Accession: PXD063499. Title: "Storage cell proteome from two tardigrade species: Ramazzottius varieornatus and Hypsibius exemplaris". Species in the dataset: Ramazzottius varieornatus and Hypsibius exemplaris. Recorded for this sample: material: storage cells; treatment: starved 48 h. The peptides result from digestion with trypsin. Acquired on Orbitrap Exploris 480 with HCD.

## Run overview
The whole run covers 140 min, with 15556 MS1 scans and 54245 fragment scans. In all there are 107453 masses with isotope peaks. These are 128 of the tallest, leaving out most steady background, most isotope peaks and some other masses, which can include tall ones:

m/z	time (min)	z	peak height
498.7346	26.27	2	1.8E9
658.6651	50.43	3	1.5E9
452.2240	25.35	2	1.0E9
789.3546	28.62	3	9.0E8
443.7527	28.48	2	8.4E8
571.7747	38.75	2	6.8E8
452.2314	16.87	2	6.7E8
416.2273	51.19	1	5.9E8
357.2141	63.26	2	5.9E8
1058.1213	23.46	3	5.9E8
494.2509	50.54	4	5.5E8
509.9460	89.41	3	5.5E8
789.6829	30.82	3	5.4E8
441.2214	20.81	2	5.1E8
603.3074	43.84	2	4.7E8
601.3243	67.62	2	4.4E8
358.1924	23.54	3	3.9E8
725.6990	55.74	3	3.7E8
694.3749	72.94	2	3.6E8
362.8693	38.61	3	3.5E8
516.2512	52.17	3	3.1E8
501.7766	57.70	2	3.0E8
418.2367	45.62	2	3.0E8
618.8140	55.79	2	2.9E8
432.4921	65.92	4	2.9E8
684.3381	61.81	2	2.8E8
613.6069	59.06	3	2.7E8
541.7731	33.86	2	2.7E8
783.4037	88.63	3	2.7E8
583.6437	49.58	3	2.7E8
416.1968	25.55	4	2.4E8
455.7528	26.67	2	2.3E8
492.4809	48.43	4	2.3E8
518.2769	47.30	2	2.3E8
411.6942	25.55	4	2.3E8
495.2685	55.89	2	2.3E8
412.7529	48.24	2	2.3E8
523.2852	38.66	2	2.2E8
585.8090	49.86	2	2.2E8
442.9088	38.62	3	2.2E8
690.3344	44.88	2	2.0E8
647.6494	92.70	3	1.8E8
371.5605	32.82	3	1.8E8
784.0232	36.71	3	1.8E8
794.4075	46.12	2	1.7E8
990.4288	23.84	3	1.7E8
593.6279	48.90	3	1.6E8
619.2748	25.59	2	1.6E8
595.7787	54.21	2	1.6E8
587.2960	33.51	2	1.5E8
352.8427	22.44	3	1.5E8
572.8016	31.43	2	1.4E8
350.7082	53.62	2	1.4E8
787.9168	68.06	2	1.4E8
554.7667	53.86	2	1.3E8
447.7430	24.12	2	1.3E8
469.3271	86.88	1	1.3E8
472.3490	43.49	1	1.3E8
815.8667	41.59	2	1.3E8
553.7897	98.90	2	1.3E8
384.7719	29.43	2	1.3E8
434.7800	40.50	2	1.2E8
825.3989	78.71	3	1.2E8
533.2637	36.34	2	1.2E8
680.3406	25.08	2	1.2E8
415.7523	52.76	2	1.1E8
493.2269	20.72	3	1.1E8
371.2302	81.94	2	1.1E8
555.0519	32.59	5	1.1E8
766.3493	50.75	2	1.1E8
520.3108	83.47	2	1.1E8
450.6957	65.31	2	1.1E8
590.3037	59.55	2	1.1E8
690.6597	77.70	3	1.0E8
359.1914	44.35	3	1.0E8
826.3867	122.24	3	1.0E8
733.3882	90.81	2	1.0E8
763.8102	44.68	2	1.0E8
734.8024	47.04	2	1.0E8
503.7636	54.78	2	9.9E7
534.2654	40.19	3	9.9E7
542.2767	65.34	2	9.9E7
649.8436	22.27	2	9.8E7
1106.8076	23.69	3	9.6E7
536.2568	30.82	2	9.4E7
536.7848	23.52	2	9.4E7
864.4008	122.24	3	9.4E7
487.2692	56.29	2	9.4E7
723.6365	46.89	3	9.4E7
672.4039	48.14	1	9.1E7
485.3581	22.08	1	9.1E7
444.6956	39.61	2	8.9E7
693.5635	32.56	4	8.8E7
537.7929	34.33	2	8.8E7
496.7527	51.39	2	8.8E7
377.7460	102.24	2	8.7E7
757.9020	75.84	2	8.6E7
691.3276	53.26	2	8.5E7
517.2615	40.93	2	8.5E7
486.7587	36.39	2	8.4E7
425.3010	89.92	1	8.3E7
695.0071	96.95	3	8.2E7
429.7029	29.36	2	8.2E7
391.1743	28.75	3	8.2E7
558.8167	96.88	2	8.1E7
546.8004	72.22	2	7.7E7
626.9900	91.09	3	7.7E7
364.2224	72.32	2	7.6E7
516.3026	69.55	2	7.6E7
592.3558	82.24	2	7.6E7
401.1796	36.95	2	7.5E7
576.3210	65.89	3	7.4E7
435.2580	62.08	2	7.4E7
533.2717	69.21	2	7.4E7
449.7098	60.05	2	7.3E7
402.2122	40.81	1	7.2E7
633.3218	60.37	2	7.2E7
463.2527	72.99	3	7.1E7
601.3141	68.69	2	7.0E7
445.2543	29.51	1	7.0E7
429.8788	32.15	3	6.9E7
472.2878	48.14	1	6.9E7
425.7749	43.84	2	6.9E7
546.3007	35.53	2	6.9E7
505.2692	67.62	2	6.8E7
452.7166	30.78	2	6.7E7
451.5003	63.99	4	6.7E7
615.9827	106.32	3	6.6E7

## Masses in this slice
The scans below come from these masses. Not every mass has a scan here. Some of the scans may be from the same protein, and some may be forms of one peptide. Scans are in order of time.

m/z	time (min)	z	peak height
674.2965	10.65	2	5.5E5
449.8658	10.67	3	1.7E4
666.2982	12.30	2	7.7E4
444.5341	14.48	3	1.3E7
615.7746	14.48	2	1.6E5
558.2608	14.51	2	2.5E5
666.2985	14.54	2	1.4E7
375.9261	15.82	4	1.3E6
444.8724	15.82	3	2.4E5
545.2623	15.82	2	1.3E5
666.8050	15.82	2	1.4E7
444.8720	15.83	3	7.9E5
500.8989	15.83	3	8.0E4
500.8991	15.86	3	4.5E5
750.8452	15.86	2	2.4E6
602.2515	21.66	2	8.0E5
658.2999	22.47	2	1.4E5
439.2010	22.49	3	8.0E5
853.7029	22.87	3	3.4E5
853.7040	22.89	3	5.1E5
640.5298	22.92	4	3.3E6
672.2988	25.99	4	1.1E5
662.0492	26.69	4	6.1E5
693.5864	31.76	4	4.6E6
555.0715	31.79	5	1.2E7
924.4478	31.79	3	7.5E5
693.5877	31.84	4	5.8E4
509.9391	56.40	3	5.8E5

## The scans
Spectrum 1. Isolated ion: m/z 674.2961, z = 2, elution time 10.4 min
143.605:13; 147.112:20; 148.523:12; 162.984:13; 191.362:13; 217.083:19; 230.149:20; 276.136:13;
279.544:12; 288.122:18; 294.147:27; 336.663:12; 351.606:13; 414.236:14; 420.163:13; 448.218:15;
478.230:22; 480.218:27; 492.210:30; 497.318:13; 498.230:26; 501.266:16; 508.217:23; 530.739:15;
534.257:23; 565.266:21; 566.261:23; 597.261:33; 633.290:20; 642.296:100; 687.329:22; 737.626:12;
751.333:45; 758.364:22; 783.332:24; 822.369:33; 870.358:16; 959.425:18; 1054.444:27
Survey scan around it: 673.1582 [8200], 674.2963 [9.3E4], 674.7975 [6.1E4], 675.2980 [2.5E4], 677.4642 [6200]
Putative peptide: TDATHAADSP[Oxidation]AM[Oxidation]K
Confidence: 90%
Explained peaks:
143.605:13 = ?; 147.112:20 = y1; 148.523:12 = ?; 162.984:13 = ?; 191.362:13 = ?; 217.083:19 = b2; 230.149:20 = y2-64; 276.136:13 = y2-18;
279.544:12 = ?; 288.122:18 = b3; 294.147:27 = y2; 336.663:12 = ?; 351.606:13 = ?; 414.236:14 = y4-64; 420.163:13 = ?; 448.218:15 = y9-64^2+;
478.230:22 = y4; 480.218:27 = y9^2+; 492.210:30 = b10^2+; 497.318:13 = ?; 498.230:26 = ?; 501.266:16 = y5-64; 508.217:23 = b5-18; 530.739:15 = y10^2+;
534.257:23 = y11-64^2+; 565.266:21 = y5; 566.261:23 = y11^2+; 597.261:33 = b6; 633.290:20 = ?; 642.296:100 = precursor-64^2+; 687.329:22 = y7-64; 737.626:12 = ?;
751.333:45 = y7; 758.364:22 = ?; 783.332:24 = b8; 822.369:33 = y8; 870.358:16 = b9; 959.425:18 = y9; 1054.444:27 = b11

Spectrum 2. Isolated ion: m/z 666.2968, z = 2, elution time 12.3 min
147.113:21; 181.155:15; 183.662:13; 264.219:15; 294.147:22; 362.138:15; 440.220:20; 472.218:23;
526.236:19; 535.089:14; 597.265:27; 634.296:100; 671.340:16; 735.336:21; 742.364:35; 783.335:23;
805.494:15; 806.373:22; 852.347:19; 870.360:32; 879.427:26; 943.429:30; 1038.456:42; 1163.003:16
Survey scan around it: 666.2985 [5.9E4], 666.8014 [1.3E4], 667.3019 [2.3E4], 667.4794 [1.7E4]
Relative to scan 1, the neutral mass is about 16.00 Da lighter. The peaks in common include scan 1's b6, b8, b9, y1 and y2. Moved by the same mass, divided by the ion's charge: scan 1's b11 to 1038.456, y7 to 735.336, y8 to 806.373, y9 to 943.429, y9^2+ to 472.218.
Putative peptide: TDATHAADSPAM[Oxidation]K
Confidence: 99%
Explained peaks:
147.113:21 = y1; 181.155:15 = ?; 183.662:13 = ?; 264.219:15 = ?; 294.147:22 = y2; 362.138:15 = ?; 440.220:20 = y9-64^2+; 472.218:23 = y9^2+;
526.236:19 = b5; 535.089:14 = ?; 597.265:27 = b6; 634.296:100 = ?; 671.340:16 = y7-64; 735.336:21 = y7; 742.364:35 = ?; 783.335:23 = b8;
805.494:15 = ?; 806.373:22 = y8; 852.347:19 = b9-18; 870.360:32 = b9; 879.427:26 = ?; 943.429:30 = y9; 1038.456:42 = b11; 1163.003:16 = ?

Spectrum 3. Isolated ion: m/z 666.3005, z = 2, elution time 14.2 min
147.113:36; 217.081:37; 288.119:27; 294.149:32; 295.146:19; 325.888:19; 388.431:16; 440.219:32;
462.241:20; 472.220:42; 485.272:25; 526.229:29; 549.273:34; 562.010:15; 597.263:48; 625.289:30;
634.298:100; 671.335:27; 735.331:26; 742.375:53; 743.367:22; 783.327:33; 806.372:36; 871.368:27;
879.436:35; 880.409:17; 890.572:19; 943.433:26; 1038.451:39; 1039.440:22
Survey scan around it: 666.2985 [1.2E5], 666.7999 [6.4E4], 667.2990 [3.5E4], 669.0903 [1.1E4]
The same precursor as scan 2, but 2 min later. Shared peaks include scan 2's b8, b11, y1, y2, y7, y8, y9 and y9^2+.
Putative peptide: TDATHAADSPAM[Oxidation]K
Confidence: 99%
Explained peaks:
147.113:36 = y1; 217.081:37 = b2; 288.119:27 = b3; 294.149:32 = y2; 295.146:19 = ?; 325.888:19 = ?; 388.431:16 = ?; 440.219:32 = y9-64^2+;
462.241:20 = y4; 472.220:42 = y9^2+; 485.272:25 = y5-64; 526.229:29 = b5; 549.273:34 = y5; 562.010:15 = ?; 597.263:48 = b6; 625.289:30 = ?;
634.298:100 = precursor-64^2+; 671.335:27 = y7-64; 735.331:26 = y7; 742.375:53 = y8-64; 743.367:22 = ?; 783.327:33 = b8; 806.372:36 = y8; 871.368:27 = ?;
879.436:35 = y9-64; 880.409:17 = ?; 890.572:19 = ?; 943.433:26 = y9; 1038.451:39 = b11; 1039.440:22 = ?

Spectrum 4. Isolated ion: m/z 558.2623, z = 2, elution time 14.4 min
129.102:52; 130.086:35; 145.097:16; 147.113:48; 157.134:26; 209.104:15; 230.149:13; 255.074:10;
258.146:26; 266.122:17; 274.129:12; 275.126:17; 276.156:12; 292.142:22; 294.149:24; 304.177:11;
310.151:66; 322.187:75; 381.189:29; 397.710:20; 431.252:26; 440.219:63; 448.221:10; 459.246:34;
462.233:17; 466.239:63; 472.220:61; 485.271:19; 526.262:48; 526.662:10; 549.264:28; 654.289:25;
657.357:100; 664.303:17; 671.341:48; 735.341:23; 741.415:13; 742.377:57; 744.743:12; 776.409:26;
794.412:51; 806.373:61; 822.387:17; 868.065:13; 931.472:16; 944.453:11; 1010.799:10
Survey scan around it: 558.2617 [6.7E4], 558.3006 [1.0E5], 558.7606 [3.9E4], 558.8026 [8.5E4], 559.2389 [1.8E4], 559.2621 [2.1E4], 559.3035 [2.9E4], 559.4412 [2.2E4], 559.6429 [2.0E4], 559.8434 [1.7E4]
Relative to scan 2, the neutral mass is about 216.07 Da lighter. Shared peaks include that scan's y1, y2, y7, y8 and y9^2+. Shifted by that mass: that scan's b6 to 381.189 (b4 here), b9 to 654.289 (b7 here), b11 to 822.387 (b9 here).
Putative peptide: ATHAADSPAM[Oxidation]K
Confidence: 99%
Explained peaks:
129.102:52 = y1-18; 130.086:35 = y1-17; 145.097:16 = a2; 147.113:48 = y1; 157.134:26 = ?; 209.104:15 = ?; 230.149:13 = y2-64; 255.074:10 = ?;
258.146:26 = ?; 266.122:17 = ?; 274.129:12 = ?; 275.126:17 = b6-18^2+; 276.156:12 = ?; 292.142:22 = b3-18; 294.149:24 = y2; 304.177:11 = ?;
310.151:66 = b3; 322.187:75 = ?; 381.189:29 = b4; 397.710:20 = ?; 431.252:26 = ?; 440.219:63 = y9-64^2+; 448.221:10 = ?; 459.246:34 = ?;
462.233:17 = y4; 466.239:63 = ?; 472.220:61 = y9^2+; 485.271:19 = y5-64; 526.262:48 = precursor-64^2+; 526.662:10 = ?; 549.264:28 = y5; 654.289:25 = b7;
657.357:100 = ?; 664.303:17 = y6; 671.341:48 = y7-64; 735.341:23 = y7; 741.415:13 = ?; 742.377:57 = y8-64; 744.743:12 = ?; 776.409:26 = ?;
794.412:51 = ?; 806.373:61 = y8; 822.387:17 = b9; 868.065:13 = ?; 931.472:16 = ?; 944.453:11 = ?; 1010.799:10 = ?

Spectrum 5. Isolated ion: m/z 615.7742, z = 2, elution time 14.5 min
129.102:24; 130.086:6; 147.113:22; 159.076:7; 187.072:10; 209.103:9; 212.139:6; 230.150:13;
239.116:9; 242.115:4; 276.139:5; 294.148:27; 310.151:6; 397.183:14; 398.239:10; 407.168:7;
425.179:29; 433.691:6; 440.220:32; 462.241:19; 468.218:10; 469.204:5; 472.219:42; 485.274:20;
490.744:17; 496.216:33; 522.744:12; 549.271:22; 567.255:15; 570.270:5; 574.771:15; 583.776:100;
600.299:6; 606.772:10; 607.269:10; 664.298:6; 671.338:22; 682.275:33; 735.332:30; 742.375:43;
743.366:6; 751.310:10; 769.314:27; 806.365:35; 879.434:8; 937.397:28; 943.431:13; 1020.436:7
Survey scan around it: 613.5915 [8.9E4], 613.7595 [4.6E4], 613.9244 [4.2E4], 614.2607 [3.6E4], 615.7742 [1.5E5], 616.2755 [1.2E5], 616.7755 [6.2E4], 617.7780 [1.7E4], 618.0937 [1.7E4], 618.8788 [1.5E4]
Relative to scan 2, the neutral mass is about 101.05 Da lighter. Shared peaks include scan 2's y1, y2, y7, y8, y9 and y9^2+. Moved by the same mass: that scan's b6 to 496.216 (b5 here), b8 to 682.275 (b7 here), b9 to 769.314 (b8 here), b11 to 937.397 (b10 here).
Putative peptide: DATHAADSPAM[Oxidation]K
Confidence: 99%
Explained peaks:
129.102:24 = y1-18; 130.086:6 = y1-17; 147.113:22 = y1; 159.076:7 = a2; 187.072:10 = b2; 209.103:9 = internal HA; 212.139:6 = ?; 230.150:13 = y2-64;
239.116:9 = internal TH; 242.115:4 = ?; 276.139:5 = y2-18; 294.148:27 = y2; 310.151:6 = internal ATH; 397.183:14 = a4; 398.239:10 = y4-64; 407.168:7 = b4-18;
425.179:29 = b4; 433.691:6 = b9^2+; 440.220:32 = y9-64^2+; 462.241:19 = y4; 468.218:10 = a5; 469.204:5 = b10^2+; 472.219:42 = y9^2+; 485.274:20 = y5-64;
490.744:17 = y10-64^2+; 496.216:33 = b5; 522.744:12 = y10^2+; 549.271:22 = y5; 567.255:15 = b6; 570.270:5 = ?; 574.771:15 = ?; 583.776:100 = precursor-64^2+;
600.299:6 = y6-64; 606.772:10 = precursor-18^2+; 607.269:10 = precursor-18^2+ iso1; 664.298:6 = y6; 671.338:22 = y7-64; 682.275:33 = b7; 735.332:30 = y7; 742.375:43 = y8-64;
743.366:6 = ?; 751.310:10 = b8-18; 769.314:27 = b8; 806.365:35 = y8; 879.434:8 = y9-64; 937.397:28 = b10; 943.431:13 = y9; 1020.436:7 = b11-64

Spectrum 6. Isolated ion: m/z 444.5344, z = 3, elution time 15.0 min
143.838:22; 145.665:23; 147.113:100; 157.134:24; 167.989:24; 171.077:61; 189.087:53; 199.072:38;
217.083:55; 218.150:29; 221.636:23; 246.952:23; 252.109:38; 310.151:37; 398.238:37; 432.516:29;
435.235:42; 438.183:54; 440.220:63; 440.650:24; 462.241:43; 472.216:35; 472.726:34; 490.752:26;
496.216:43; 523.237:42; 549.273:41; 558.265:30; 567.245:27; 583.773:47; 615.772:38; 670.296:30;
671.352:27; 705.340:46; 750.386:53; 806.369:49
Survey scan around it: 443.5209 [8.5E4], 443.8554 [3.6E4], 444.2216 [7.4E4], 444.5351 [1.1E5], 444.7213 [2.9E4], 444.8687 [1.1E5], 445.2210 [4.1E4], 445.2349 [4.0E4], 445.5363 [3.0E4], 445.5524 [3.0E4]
The same neutral mass as scan 2, in a different charge state, but 3 min later. The peaks in common include scan 2's y1, y8 and y9^2+.
Putative peptide: TDATHAADSPAM[Oxidation]K
Confidence: 99%
Explained peaks:
143.838:22 = ?; 145.665:23 = ?; 147.113:100 = y1; 157.134:24 = ?; 167.989:24 = ?; 171.077:61 = ?; 189.087:53 = a2; 199.072:38 = b2-18;
217.083:55 = b2; 218.150:29 = ?; 221.636:23 = ?; 246.952:23 = ?; 252.109:38 = ?; 310.151:37 = internal ATH; 398.238:37 = y4-64; 432.516:29 = ?;
435.235:42 = ?; 438.183:54 = ?; 440.220:63 = y9-64^2+; 440.650:24 = ?; 462.241:43 = y4; 472.216:35 = y9^2+; 472.726:34 = ?; 490.752:26 = ?;
496.216:43 = ?; 523.237:42 = ?; 549.273:41 = y5; 558.265:30 = y11^2+; 567.245:27 = ?; 583.773:47 = y12-64^2+; 615.772:38 = y12^2+; 670.296:30 = ?;
671.352:27 = ?; 705.340:46 = ?; 750.386:53 = ?; 806.369:49 = y8

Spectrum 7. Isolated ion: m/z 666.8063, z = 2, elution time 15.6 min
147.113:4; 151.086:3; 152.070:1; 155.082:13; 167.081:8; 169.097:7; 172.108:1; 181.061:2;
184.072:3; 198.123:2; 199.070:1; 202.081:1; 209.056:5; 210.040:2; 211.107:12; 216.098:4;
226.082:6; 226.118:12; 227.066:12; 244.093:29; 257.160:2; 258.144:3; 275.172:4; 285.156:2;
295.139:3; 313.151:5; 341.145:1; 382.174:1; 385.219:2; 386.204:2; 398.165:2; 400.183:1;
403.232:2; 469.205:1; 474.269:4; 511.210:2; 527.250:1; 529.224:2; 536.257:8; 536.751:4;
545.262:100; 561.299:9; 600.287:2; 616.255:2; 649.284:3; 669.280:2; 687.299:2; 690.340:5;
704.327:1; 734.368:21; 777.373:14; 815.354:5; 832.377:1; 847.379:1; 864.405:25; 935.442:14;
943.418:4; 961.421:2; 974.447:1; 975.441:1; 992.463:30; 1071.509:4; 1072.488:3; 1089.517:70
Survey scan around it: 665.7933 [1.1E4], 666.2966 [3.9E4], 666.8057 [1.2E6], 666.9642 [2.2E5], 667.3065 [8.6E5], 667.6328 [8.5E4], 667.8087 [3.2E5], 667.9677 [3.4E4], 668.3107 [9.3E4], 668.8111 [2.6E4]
Putative peptide: DQPGASSESAQQK
Confidence: 99%
Explained peaks:
147.113:4 = y1; 151.086:3 = ?; 152.070:1 = ?; 155.082:13 = internal PG; 167.081:8 = ?; 169.097:7 = ?; 172.108:1 = ?; 181.061:2 = ?;
184.072:3 = ?; 198.123:2 = internal QP-28; 199.070:1 = ?; 202.081:1 = ?; 209.056:5 = ?; 210.040:2 = ?; 211.107:12 = ?; 216.098:4 = a2;
226.082:6 = b2-18; 226.118:12 = internal QP; 227.066:12 = b2-17; 244.093:29 = b2; 257.160:2 = y2-18; 258.144:3 = y2-17; 275.172:4 = y2; 285.156:2 = ?;
295.139:3 = ?; 313.151:5 = a3; 341.145:1 = b3; 382.174:1 = ?; 385.219:2 = y3-18; 386.204:2 = y3-17; 398.165:2 = b4; 400.183:1 = internal PGASS;
403.232:2 = y3; 469.205:1 = b5; 474.269:4 = y4; 511.210:2 = ?; 527.250:1 = ?; 529.224:2 = internal PGASSE; 536.257:8 = y11-18^2+; 536.751:4 = y11-17^2+;
545.262:100 = y11^2+; 561.299:9 = y5; 600.287:2 = y12-18^2+; 616.255:2 = ?; 649.284:3 = ?; 669.280:2 = ?; 687.299:2 = ?; 690.340:5 = y6;
704.327:1 = ?; 734.368:21 = ?; 777.373:14 = y7; 815.354:5 = ?; 832.377:1 = ?; 847.379:1 = y8-17; 864.405:25 = y8; 935.442:14 = y9;
943.418:4 = ?; 961.421:2 = ?; 974.447:1 = y10-18; 975.441:1 = y10-17; 992.463:30 = y10; 1071.509:4 = y11-18; 1072.488:3 = y11-17; 1089.517:70 = y11

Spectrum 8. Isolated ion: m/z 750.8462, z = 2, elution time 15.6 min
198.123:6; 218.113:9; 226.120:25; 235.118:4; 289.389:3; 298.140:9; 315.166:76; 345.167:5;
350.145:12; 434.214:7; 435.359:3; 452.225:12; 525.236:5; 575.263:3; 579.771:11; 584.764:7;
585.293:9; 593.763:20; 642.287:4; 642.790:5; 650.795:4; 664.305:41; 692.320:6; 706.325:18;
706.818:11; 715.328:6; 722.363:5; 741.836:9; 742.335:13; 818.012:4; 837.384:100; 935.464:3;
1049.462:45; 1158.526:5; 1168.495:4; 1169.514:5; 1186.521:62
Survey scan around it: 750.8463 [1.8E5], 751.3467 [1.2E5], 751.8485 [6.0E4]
Putative peptide: VREAEHDPDHPQA
Confidence: 99%
Explained peaks:
198.123:6 = internal PQ-28; 218.113:9 = y2; 226.120:25 = internal PQ; 235.118:4 = internal HP; 289.389:3 = ?; 298.140:9 = y3-17; 315.166:76 = y3; 345.167:5 = ?;
350.145:12 = internal HDP; 434.214:7 = y4-18; 435.359:3 = ?; 452.225:12 = y4; 525.236:5 = b9^2+; 575.263:3 = ?; 579.771:11 = ?; 584.764:7 = b10-18^2+;
585.293:9 = b5; 593.763:20 = b10^2+; 642.287:4 = b11^2+; 642.790:5 = b11^2+ iso1; 650.795:4 = ?; 664.305:41 = y6; 692.320:6 = ?; 706.325:18 = b12^2+;
706.818:11 = ?; 715.328:6 = ?; 722.363:5 = b6; 741.836:9 = precursor-18^2+; 742.335:13 = precursor-17^2+; 818.012:4 = ?; 837.384:100 = b7; 935.464:3 = ?;
1049.462:45 = b9; 1158.526:5 = a10; 1168.495:4 = ?; 1169.514:5 = ?; 1186.521:62 = b10

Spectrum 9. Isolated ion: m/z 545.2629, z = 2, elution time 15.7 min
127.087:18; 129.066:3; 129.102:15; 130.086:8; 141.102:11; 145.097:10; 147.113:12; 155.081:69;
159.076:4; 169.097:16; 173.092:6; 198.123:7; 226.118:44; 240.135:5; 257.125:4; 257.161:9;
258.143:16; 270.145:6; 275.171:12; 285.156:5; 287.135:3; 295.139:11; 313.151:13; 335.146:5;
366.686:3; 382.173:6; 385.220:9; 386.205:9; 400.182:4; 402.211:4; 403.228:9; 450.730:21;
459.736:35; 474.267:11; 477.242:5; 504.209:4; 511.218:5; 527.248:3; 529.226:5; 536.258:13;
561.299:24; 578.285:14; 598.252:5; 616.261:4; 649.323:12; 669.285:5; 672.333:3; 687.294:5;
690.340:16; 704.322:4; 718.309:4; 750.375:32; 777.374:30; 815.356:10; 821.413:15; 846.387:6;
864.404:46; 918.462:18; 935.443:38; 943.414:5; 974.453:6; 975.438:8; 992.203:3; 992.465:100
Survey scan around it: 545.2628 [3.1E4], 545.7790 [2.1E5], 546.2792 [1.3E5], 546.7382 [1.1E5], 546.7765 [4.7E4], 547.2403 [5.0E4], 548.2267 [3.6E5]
Compared with scan 7, this peptide measures about 243.09 Da lighter. The two peak together, so the shorter may have broken off the longer in the ion source. The peaks in common include scan 7's y3, y4, y5, y6, y7, y8, y9 and y10. Moved by the same mass: scan 7's b4 to 155.081 (b2 here), b5 to 226.118 (b3 here).
Putative peptide: PGASSESAQQK
Confidence: 99%
Explained peaks:
127.087:18 = a2; 129.066:3 = internal GA; 129.102:15 = y1-18; 130.086:8 = y1-17; 141.102:11 = ?; 145.097:10 = ?; 147.113:12 = y1; 155.081:69 = b2;
159.076:4 = internal AS; 169.097:16 = ?; 173.092:6 = ?; 198.123:7 = a3; 226.118:44 = b3; 240.135:5 = ?; 257.125:4 = internal QQ; 257.161:9 = y2-18;
258.143:16 = y2-17; 270.145:6 = ?; 275.171:12 = y2; 285.156:5 = a4; 287.135:3 = internal SAQ; 295.139:11 = b4-18; 313.151:13 = b4; 335.146:5 = ?;
366.686:3 = ?; 382.173:6 = b5-18; 385.220:9 = y3-18; 386.205:9 = y3-17; 400.182:4 = b5; 402.211:4 = ?; 403.228:9 = y3; 450.730:21 = ?;
459.736:35 = ?; 474.267:11 = y4; 477.242:5 = ?; 504.209:4 = ?; 511.218:5 = b6-18; 527.248:3 = ?; 529.226:5 = b6; 536.258:13 = precursor-18^2+;
561.299:24 = y5; 578.285:14 = ?; 598.252:5 = b7-18; 616.261:4 = b7; 649.323:12 = ?; 669.285:5 = b8-18; 672.333:3 = y6-18; 687.294:5 = b8;
690.340:16 = y6; 704.322:4 = ?; 718.309:4 = ?; 750.375:32 = ?; 777.374:30 = y7; 815.356:10 = b9; 821.413:15 = ?; 846.387:6 = ?;
864.404:46 = y8; 918.462:18 = ?; 935.443:38 = y9; 943.414:5 = b10; 974.453:6 = y10-18; 975.438:8 = y10-17; 992.203:3 = ?; 992.465:100 = y10

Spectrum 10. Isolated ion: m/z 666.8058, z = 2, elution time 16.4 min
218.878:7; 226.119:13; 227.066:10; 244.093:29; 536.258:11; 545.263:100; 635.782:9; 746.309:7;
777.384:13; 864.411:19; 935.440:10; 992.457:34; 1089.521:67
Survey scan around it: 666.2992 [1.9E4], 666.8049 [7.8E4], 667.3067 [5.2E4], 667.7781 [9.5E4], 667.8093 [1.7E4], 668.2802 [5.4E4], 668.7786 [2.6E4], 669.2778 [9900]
Same precursor as scan 7. Recurring here: that scan's b2, y7, y8, y9, y10, y11 and y11^2+.
Putative peptide: DQPGASSESAQQK
Confidence: 90%
Explained peaks:
218.878:7 = ?; 226.119:13 = internal QP; 227.066:10 = b2-17; 244.093:29 = b2; 536.258:11 = y11-18^2+; 545.263:100 = y11^2+; 635.782:9 = ?; 746.309:7 = ?;
777.384:13 = y7; 864.411:19 = y8; 935.440:10 = y9; 992.457:34 = y10; 1089.521:67 = y11

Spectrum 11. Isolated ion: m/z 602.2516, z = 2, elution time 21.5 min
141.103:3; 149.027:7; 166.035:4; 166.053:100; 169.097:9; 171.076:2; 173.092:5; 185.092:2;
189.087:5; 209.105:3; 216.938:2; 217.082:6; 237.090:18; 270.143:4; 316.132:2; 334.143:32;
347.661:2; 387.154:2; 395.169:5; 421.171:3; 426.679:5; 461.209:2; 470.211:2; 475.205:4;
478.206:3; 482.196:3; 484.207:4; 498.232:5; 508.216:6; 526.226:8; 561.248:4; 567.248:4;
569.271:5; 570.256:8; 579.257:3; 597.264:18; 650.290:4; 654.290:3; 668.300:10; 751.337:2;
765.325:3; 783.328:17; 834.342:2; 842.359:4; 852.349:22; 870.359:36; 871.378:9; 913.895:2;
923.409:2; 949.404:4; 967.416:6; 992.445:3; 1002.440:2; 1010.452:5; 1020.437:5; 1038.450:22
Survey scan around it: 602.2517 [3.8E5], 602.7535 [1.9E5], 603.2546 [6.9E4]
Against scan 2, this peptide measures about 128.09 Da lighter. Recurring here: scan 2's b5, b6, b8, b9 and b11. Shifted by that mass: scan 2's y2 to 166.053 (y1 here).
Putative peptide: TDATHAADSPAM[Oxidation]
Confidence: 99%
Explained peaks:
141.103:3 = internal PA-28; 149.027:7 = ?; 166.035:4 = ?; 166.053:100 = y1; 169.097:9 = internal PA; 171.076:2 = ?; 173.092:5 = y2-64; 185.092:2 = internal SP;
189.087:5 = a2; 209.105:3 = internal HA; 216.938:2 = ?; 217.082:6 = b2; 237.090:18 = y2; 270.143:4 = y3-64; 316.132:2 = y3-18; 334.143:32 = y3;
347.661:2 = ?; 387.154:2 = ?; 395.169:5 = internal HAAD; 421.171:3 = y4; 426.679:5 = b9-18^2+; 461.209:2 = ?; 470.211:2 = ?; 475.205:4 = b10-18^2+;
478.206:3 = ?; 482.196:3 = ?; 484.207:4 = b10^2+; 498.232:5 = a5; 508.216:6 = b5-18; 526.226:8 = b5; 561.248:4 = ?; 567.248:4 = ?;
569.271:5 = a6; 570.256:8 = precursor-64^2+; 579.257:3 = b6-18; 597.264:18 = b6; 650.290:4 = b7-18; 654.290:3 = ?; 668.300:10 = b7; 751.337:2 = y8-64;
765.325:3 = ?; 783.328:17 = b8; 834.342:2 = ?; 842.359:4 = a9; 852.349:22 = b9-18; 870.359:36 = b9; 871.378:9 = ?; 913.895:2 = ?;
923.409:2 = ?; 949.404:4 = b10-18; 967.416:6 = b10; 992.445:3 = ?; 1002.440:2 = ?; 1010.452:5 = a11; 1020.437:5 = b11-18; 1038.450:22 = b11

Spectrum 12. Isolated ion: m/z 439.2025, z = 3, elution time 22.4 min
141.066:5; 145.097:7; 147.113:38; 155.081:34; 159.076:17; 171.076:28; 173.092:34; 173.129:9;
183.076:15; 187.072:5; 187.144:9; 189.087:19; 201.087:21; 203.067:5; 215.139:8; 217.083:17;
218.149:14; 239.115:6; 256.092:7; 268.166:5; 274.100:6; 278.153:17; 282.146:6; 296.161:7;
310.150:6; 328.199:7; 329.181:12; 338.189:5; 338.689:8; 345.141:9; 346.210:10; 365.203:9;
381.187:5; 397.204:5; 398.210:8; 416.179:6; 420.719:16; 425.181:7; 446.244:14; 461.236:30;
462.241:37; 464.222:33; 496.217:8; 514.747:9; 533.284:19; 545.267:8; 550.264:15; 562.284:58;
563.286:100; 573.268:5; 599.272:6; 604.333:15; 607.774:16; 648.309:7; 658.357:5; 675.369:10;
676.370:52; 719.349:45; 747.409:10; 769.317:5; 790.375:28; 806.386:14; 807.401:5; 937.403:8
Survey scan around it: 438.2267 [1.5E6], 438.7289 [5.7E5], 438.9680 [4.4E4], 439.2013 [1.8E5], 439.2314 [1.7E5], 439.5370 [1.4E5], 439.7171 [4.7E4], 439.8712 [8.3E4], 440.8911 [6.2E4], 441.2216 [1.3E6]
Against scan 2, the neutral mass is about 15.99 Da lighter. Shared peaks include that scan's y1. Shifted by that mass, divided by the ion's charge: that scan's y2 to 278.153, y7 to 719.349, y8 to 790.375, y9^2+ to 464.222.
Putative peptide: TDATHAADSPAMK
Confidence: 99%
Explained peaks:
141.066:5 = ?; 145.097:7 = ?; 147.113:38 = y1; 155.081:34 = ?; 159.076:17 = ?; 171.076:28 = ?; 173.092:34 = ?; 173.129:9 = ?;
183.076:15 = ?; 187.072:5 = ?; 187.144:9 = ?; 189.087:19 = a2; 201.087:21 = ?; 203.067:5 = ?; 215.139:8 = ?; 217.083:17 = b2;
218.149:14 = ?; 239.115:6 = ?; 256.092:7 = ?; 268.166:5 = ?; 274.100:6 = ?; 278.153:17 = y2; 282.146:6 = ?; 296.161:7 = ?;
310.150:6 = internal ATH; 328.199:7 = ?; 329.181:12 = ?; 338.189:5 = ?; 338.689:8 = ?; 345.141:9 = internal AADS; 346.210:10 = ?; 365.203:9 = ?;
381.187:5 = internal ATHA; 397.204:5 = ?; 398.210:8 = ?; 416.179:6 = ?; 420.719:16 = ?; 425.181:7 = internal DATH; 446.244:14 = y4; 461.236:30 = ?;
462.241:37 = ?; 464.222:33 = y9^2+; 496.217:8 = ?; 514.747:9 = y10^2+; 533.284:19 = y5; 545.267:8 = ?; 550.264:15 = y11^2+; 562.284:58 = ?;
563.286:100 = ?; 573.268:5 = ?; 599.272:6 = y12-17^2+; 604.333:15 = ?; 607.774:16 = y12^2+; 648.309:7 = y6; 658.357:5 = ?; 675.369:10 = ?;
676.370:52 = ?; 719.349:45 = y7; 747.409:10 = ?; 769.317:5 = ?; 790.375:28 = y8; 806.386:14 = ?; 807.401:5 = ?; 937.403:8 = ?

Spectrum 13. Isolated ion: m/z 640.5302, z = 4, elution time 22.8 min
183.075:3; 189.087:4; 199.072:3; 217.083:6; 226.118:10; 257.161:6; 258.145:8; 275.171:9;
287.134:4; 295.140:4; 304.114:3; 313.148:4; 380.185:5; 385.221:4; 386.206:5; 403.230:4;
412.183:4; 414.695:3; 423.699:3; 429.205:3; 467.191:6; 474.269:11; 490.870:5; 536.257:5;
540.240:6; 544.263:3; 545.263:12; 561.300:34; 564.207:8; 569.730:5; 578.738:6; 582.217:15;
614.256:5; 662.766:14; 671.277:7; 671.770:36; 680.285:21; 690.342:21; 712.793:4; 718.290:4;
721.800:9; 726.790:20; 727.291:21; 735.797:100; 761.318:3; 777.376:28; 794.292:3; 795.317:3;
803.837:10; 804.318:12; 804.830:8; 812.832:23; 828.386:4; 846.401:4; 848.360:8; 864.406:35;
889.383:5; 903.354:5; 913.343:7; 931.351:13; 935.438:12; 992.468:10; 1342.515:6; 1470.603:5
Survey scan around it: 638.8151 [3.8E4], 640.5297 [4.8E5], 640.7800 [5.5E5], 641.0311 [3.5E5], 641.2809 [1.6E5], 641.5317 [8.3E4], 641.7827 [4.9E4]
Compared with scan 7, the neutral mass is about 1226.49 Da heavier. Shared peaks include that scan's y4, y5, y6, y7, y8, y9, y10 and y11^2+. Shifted by that mass: that scan's b2 to 1470.603 (b13 here).
Putative peptide: EAEHDPDHPQADQPGASSESAQQK
Confidence: 99%
Explained peaks:
183.075:3 = b2-18; 189.087:4 = internal SE-28; 199.072:3 = internal SE-18; 217.083:6 = internal SE; 226.118:10 = internal PQ; 257.161:6 = y2-18; 258.145:8 = y2-17; 275.171:9 = y2;
287.134:4 = internal SAQ; 295.140:4 = ?; 304.114:3 = internal SSE; 313.148:4 = ?; 380.185:5 = y7-18^2+; 385.221:4 = y3-18; 386.206:5 = y3-17; 403.230:4 = y3;
412.183:4 = internal PQAD; 414.695:3 = ?; 423.699:3 = y8-18^2+; 429.205:3 = ?; 467.191:6 = b4; 474.269:11 = y4; 490.870:5 = b13^3+; 536.257:5 = y11-18^2+;
540.240:6 = internal PQADQ; 544.263:3 = ?; 545.263:12 = y11^2+; 561.300:34 = y5; 564.207:8 = b5-18; 569.730:5 = b10-18^2+; 578.738:6 = b10^2+; 582.217:15 = b5;
614.256:5 = b11^2+; 662.766:14 = b12-18^2+; 671.277:7 = ?; 671.770:36 = b12^2+; 680.285:21 = ?; 690.342:21 = y6; 712.793:4 = ?; 718.290:4 = ?;
721.800:9 = ?; 726.790:20 = b13-18^2+; 727.291:21 = b13-17^2+; 735.797:100 = b13^2+; 761.318:3 = ?; 777.376:28 = y7; 794.292:3 = b7; 795.317:3 = ?;
803.837:10 = b15-18^2+; 804.318:12 = b15-17^2+; 804.830:8 = ?; 812.832:23 = b15^2+; 828.386:4 = ?; 846.401:4 = y8-18; 848.360:8 = b16^2+; 864.406:35 = y8;
889.383:5 = ?; 903.354:5 = ?; 913.343:7 = b8-18; 931.351:13 = b8; 935.438:12 = y9; 992.468:10 = y10; 1342.515:6 = b12; 1470.603:5 = b13

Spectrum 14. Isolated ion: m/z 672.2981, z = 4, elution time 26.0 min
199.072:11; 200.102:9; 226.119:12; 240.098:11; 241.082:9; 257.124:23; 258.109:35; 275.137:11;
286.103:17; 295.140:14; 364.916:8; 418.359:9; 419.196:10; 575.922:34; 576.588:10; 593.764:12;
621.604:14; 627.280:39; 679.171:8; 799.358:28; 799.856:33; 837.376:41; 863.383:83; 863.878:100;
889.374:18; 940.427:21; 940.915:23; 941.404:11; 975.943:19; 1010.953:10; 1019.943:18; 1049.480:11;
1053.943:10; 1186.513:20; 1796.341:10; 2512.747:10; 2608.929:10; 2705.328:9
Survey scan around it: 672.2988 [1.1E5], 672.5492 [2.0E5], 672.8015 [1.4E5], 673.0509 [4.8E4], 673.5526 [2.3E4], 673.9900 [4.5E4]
Against scan 8, the neutral mass is about 1185.49 Da heavier. Shared peaks include scan 8's b7, b9, b10 and b10^2+.
Putative peptide: VREAEHDPDHPQADQPGASSESAQQ
Confidence: 90%
Explained peaks:
199.072:11 = ?; 200.102:9 = internal QA; 226.119:12 = internal PQ; 240.098:11 = ?; 241.082:9 = ?; 257.124:23 = y2-18; 258.109:35 = y2-17; 275.137:11 = y2;
286.103:17 = ?; 295.140:14 = ?; 364.916:8 = ?; 418.359:9 = ?; 419.196:10 = b7^2+; 575.922:34 = b15^3+; 576.588:10 = ?; 593.764:12 = b10^2+;
621.604:14 = ?; 627.280:39 = b17^3+; 679.171:8 = ?; 799.358:28 = b14^2+; 799.856:33 = b14^2+ iso1; 837.376:41 = b7; 863.383:83 = b15^2+; 863.878:100 = b15^2+ iso1;
889.374:18 = ?; 940.427:21 = b17^2+; 940.915:23 = ?; 941.404:11 = ?; 975.943:19 = b18^2+; 1010.953:10 = b19-17^2+; 1019.943:18 = ?; 1049.480:11 = b9;
1053.943:10 = ?; 1186.513:20 = b10; 1796.341:10 = ?; 2512.747:10 = ?; 2608.929:10 = ?; 2705.328:9 = ?

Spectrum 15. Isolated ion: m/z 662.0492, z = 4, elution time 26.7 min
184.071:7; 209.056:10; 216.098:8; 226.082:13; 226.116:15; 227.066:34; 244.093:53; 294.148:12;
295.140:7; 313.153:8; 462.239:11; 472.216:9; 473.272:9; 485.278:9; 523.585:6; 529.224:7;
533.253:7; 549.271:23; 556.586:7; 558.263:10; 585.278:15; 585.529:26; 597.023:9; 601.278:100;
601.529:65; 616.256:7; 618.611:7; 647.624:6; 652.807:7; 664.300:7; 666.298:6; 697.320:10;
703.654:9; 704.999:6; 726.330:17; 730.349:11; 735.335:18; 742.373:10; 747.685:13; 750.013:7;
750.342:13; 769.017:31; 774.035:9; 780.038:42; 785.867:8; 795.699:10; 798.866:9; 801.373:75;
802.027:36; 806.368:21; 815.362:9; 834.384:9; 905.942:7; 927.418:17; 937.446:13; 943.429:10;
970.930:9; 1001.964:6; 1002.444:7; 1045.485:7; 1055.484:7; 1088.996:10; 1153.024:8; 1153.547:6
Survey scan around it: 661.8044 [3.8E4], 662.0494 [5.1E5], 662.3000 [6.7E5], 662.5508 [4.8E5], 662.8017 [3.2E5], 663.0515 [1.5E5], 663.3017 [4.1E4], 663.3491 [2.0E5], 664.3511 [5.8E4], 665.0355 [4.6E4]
Relative to scan 3, the neutral mass is about 1313.58 Da heavier. Recurring here: scan 3's y2, y4, y5, y7, y8, y9 and y9^2+.
Putative peptide: DQPGASSESAQQKTDATHAADSPAM[Oxidation]K
Confidence: 98%
Explained peaks:
184.071:7 = ?; 209.056:10 = ?; 216.098:8 = a2; 226.082:13 = b2-18; 226.116:15 = ?; 227.066:34 = b2-17; 244.093:53 = b2; 294.148:12 = y2;
295.140:7 = ?; 313.153:8 = a3; 462.239:11 = y4; 472.216:9 = y9^2+; 473.272:9 = ?; 485.278:9 = ?; 523.585:6 = ?; 529.224:7 = internal PGASSE;
533.253:7 = ?; 549.271:23 = y5; 556.586:7 = ?; 558.263:10 = y11^2+; 585.278:15 = ?; 585.529:26 = ?; 597.023:9 = ?; 601.278:100 = y24^4+;
601.529:65 = y24^4+ iso1; 616.256:7 = ?; 618.611:7 = ?; 647.624:6 = ?; 652.807:7 = ?; 664.300:7 = y6; 666.298:6 = y13^2+; 697.320:10 = y20^3+;
703.654:9 = ?; 704.999:6 = ?; 726.330:17 = y21^3+; 730.349:11 = y14^2+; 735.335:18 = y7; 742.373:10 = y8-64; 747.685:13 = ?; 750.013:7 = y22^3+;
750.342:13 = y22^3+ iso1; 769.017:31 = y23^3+; 774.035:9 = ?; 780.038:42 = ?; 785.867:8 = y15-17^2+; 795.699:10 = ?; 798.866:9 = ?; 801.373:75 = y24^3+;
802.027:36 = ?; 806.368:21 = y8; 815.362:9 = ?; 834.384:9 = ?; 905.942:7 = ?; 927.418:17 = ?; 937.446:13 = y18^2+; 943.429:10 = y9;
970.930:9 = ?; 1001.964:6 = y19^2+; 1002.444:7 = ?; 1045.485:7 = y20^2+; 1055.484:7 = ?; 1088.996:10 = y21^2+; 1153.024:8 = y23^2+; 1153.547:6 = ?

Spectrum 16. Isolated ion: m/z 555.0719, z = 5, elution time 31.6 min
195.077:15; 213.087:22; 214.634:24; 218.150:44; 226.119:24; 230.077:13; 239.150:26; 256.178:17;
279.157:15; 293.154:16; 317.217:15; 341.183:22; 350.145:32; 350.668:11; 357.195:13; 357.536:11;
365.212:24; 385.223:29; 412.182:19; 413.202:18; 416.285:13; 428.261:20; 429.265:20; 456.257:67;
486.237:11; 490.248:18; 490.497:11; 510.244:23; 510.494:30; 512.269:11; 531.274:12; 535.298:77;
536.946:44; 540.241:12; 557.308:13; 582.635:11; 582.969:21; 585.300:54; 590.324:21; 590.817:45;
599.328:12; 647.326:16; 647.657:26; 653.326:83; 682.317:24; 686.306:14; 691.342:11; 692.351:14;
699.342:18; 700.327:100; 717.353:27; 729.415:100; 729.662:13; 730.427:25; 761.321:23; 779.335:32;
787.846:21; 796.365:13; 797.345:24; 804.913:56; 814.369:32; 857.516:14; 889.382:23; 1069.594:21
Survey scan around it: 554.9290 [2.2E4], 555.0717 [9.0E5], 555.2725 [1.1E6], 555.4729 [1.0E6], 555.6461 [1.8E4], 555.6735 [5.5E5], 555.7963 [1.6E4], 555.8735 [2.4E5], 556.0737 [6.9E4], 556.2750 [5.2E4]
Putative peptide: VREAEDNPDHPQADQPDKPSEVVAK
Confidence: 99%
Explained peaks:
195.077:15 = ?; 213.087:22 = internal PD; 214.634:24 = ?; 218.150:44 = y2; 226.119:24 = internal PQ; 230.077:13 = internal DN; 239.150:26 = b2-17; 256.178:17 = b2;
279.157:15 = ?; 293.154:16 = b5^2+; 317.217:15 = y3; 341.183:22 = internal PDK; 350.145:32 = internal PDH; 350.668:11 = b6^2+; 357.195:13 = y10^3+; 357.536:11 = ?;
365.212:24 = y7^2+; 385.223:29 = b3; 412.182:19 = internal PQAD; 413.202:18 = internal PSEV; 416.285:13 = y4; 428.261:20 = a4; 429.265:20 = y8^2+; 456.257:67 = b4;
486.237:11 = ?; 490.248:18 = ?; 490.497:11 = ?; 510.244:23 = ?; 510.494:30 = ?; 512.269:11 = internal PSEVV; 531.274:12 = ?; 535.298:77 = y10^2+;
536.946:44 = y15^3+; 540.241:12 = internal PQADQ; 557.308:13 = a5; 582.635:11 = y16^3+; 582.969:21 = y16^3+ iso1; 585.300:54 = b5; 590.324:21 = y11-18^2+; 590.817:45 = y11-17^2+;
599.328:12 = y11^2+; 647.326:16 = ?; 647.657:26 = ?; 653.326:83 = y18^3+; 682.317:24 = b6-18; 686.306:14 = b12-17^2+; 691.342:11 = y19^3+; 692.351:14 = y13^2+;
699.342:18 = ?; 700.327:100 = b6; 717.353:27 = ?; 729.415:100 = y7; 729.662:13 = ?; 730.427:25 = ?; 761.321:23 = ?; 779.335:32 = b14-17^2+;
787.846:21 = b14^2+; 796.365:13 = y22^3+; 797.345:24 = b7-17; 804.913:56 = y15^2+; 814.369:32 = b7; 857.516:14 = y8; 889.382:23 = ?; 1069.594:21 = y10

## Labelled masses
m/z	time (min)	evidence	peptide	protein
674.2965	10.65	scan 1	TDATHAADSP[Oxidation]AM[Oxidation]K	Uncharacterized protein (A0A1D1UEJ7)
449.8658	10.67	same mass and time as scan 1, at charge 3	TDATHAADSP[Oxidation]AM[Oxidation]K	Uncharacterized protein (A0A1D1UEJ7)
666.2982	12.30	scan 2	TDATHAADSPAM[Oxidation]K	Uncharacterized protein (A0A1D1UEJ7)
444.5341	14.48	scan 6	TDATHAADSPAM[Oxidation]K	Uncharacterized protein (A0A1D1UEJ7)
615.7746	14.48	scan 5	DATHAADSPAM[Oxidation]K	Uncharacterized protein (A0A1D1UEJ7)
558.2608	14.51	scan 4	ATHAADSPAM[Oxidation]K	Uncharacterized protein (A0A1D1UEJ7)
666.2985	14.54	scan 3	TDATHAADSPAM[Oxidation]K	Uncharacterized protein (A0A1D1UEJ7)
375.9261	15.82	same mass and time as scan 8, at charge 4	VREAEHDPDHPQA	Uncharacterized protein (A0A1D1UEJ7)
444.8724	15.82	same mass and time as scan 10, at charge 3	DQPGASSESAQQK	Uncharacterized protein (A0A1D1UEJ7)
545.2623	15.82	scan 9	PGASSESAQQK	Uncharacterized protein (A0A1D1UEJ7)
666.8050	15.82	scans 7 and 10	DQPGASSESAQQK	Uncharacterized protein (A0A1D1UEJ7)
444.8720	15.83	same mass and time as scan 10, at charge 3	DQPGASSESAQQK	Uncharacterized protein (A0A1D1UEJ7)
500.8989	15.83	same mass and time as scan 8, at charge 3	VREAEHDPDHPQA	Uncharacterized protein (A0A1D1UEJ7)
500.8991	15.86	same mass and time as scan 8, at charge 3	VREAEHDPDHPQA	Uncharacterized protein (A0A1D1UEJ7)
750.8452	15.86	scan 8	VREAEHDPDHPQA	Uncharacterized protein (A0A1D1UEJ7)
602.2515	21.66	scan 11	TDATHAADSPAM[Oxidation]	Uncharacterized protein (A0A1D1UEJ7)
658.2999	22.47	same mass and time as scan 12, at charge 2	TDATHAADSPAMK	Uncharacterized protein (A0A1D1UEJ7)
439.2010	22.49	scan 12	TDATHAADSPAMK	Uncharacterized protein (A0A1D1UEJ7)
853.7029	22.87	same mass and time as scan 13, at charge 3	EAEHDPDHPQADQPGASSESAQQK	Uncharacterized protein (A0A1D1UEJ7)
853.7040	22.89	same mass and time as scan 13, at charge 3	EAEHDPDHPQADQPGASSESAQQK	Uncharacterized protein (A0A1D1UEJ7)
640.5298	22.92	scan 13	EAEHDPDHPQADQPGASSESAQQK	Uncharacterized protein (A0A1D1UEJ7)
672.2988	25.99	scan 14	VREAEHDPDHPQADQPGASSESAQQ	Uncharacterized protein (A0A1D1UEJ7)
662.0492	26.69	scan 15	DQPGASSESAQQKTDATHAADSPAM[Oxidation]K	Uncharacterized protein (A0A1D1UEJ7)
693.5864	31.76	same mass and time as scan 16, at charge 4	VREAEDNPDHPQADQPDKPSEVVAK	Uncharacterized protein (A0A1D1UEJ7)
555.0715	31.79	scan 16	VREAEDNPDHPQADQPDKPSEVVAK	Uncharacterized protein (A0A1D1UEJ7)
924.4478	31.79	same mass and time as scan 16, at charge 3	VREAEDNPDHPQADQPDKPSEVVAK	Uncharacterized protein (A0A1D1UEJ7)
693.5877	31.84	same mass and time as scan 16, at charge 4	VREAEDNPDHPQADQPDKPSEVVAK	Uncharacterized protein (A0A1D1UEJ7)
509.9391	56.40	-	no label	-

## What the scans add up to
- Scans 1, 2, 3, 4, 5, 6, 7, 8, 9, 10, 11, 12, 13, 14, 15 and 16: 11 peptides of Uncharacterized protein (RvY_00942-1, A0A1D1UEJ7). These scans cover residues 65-128 of its 267 residues.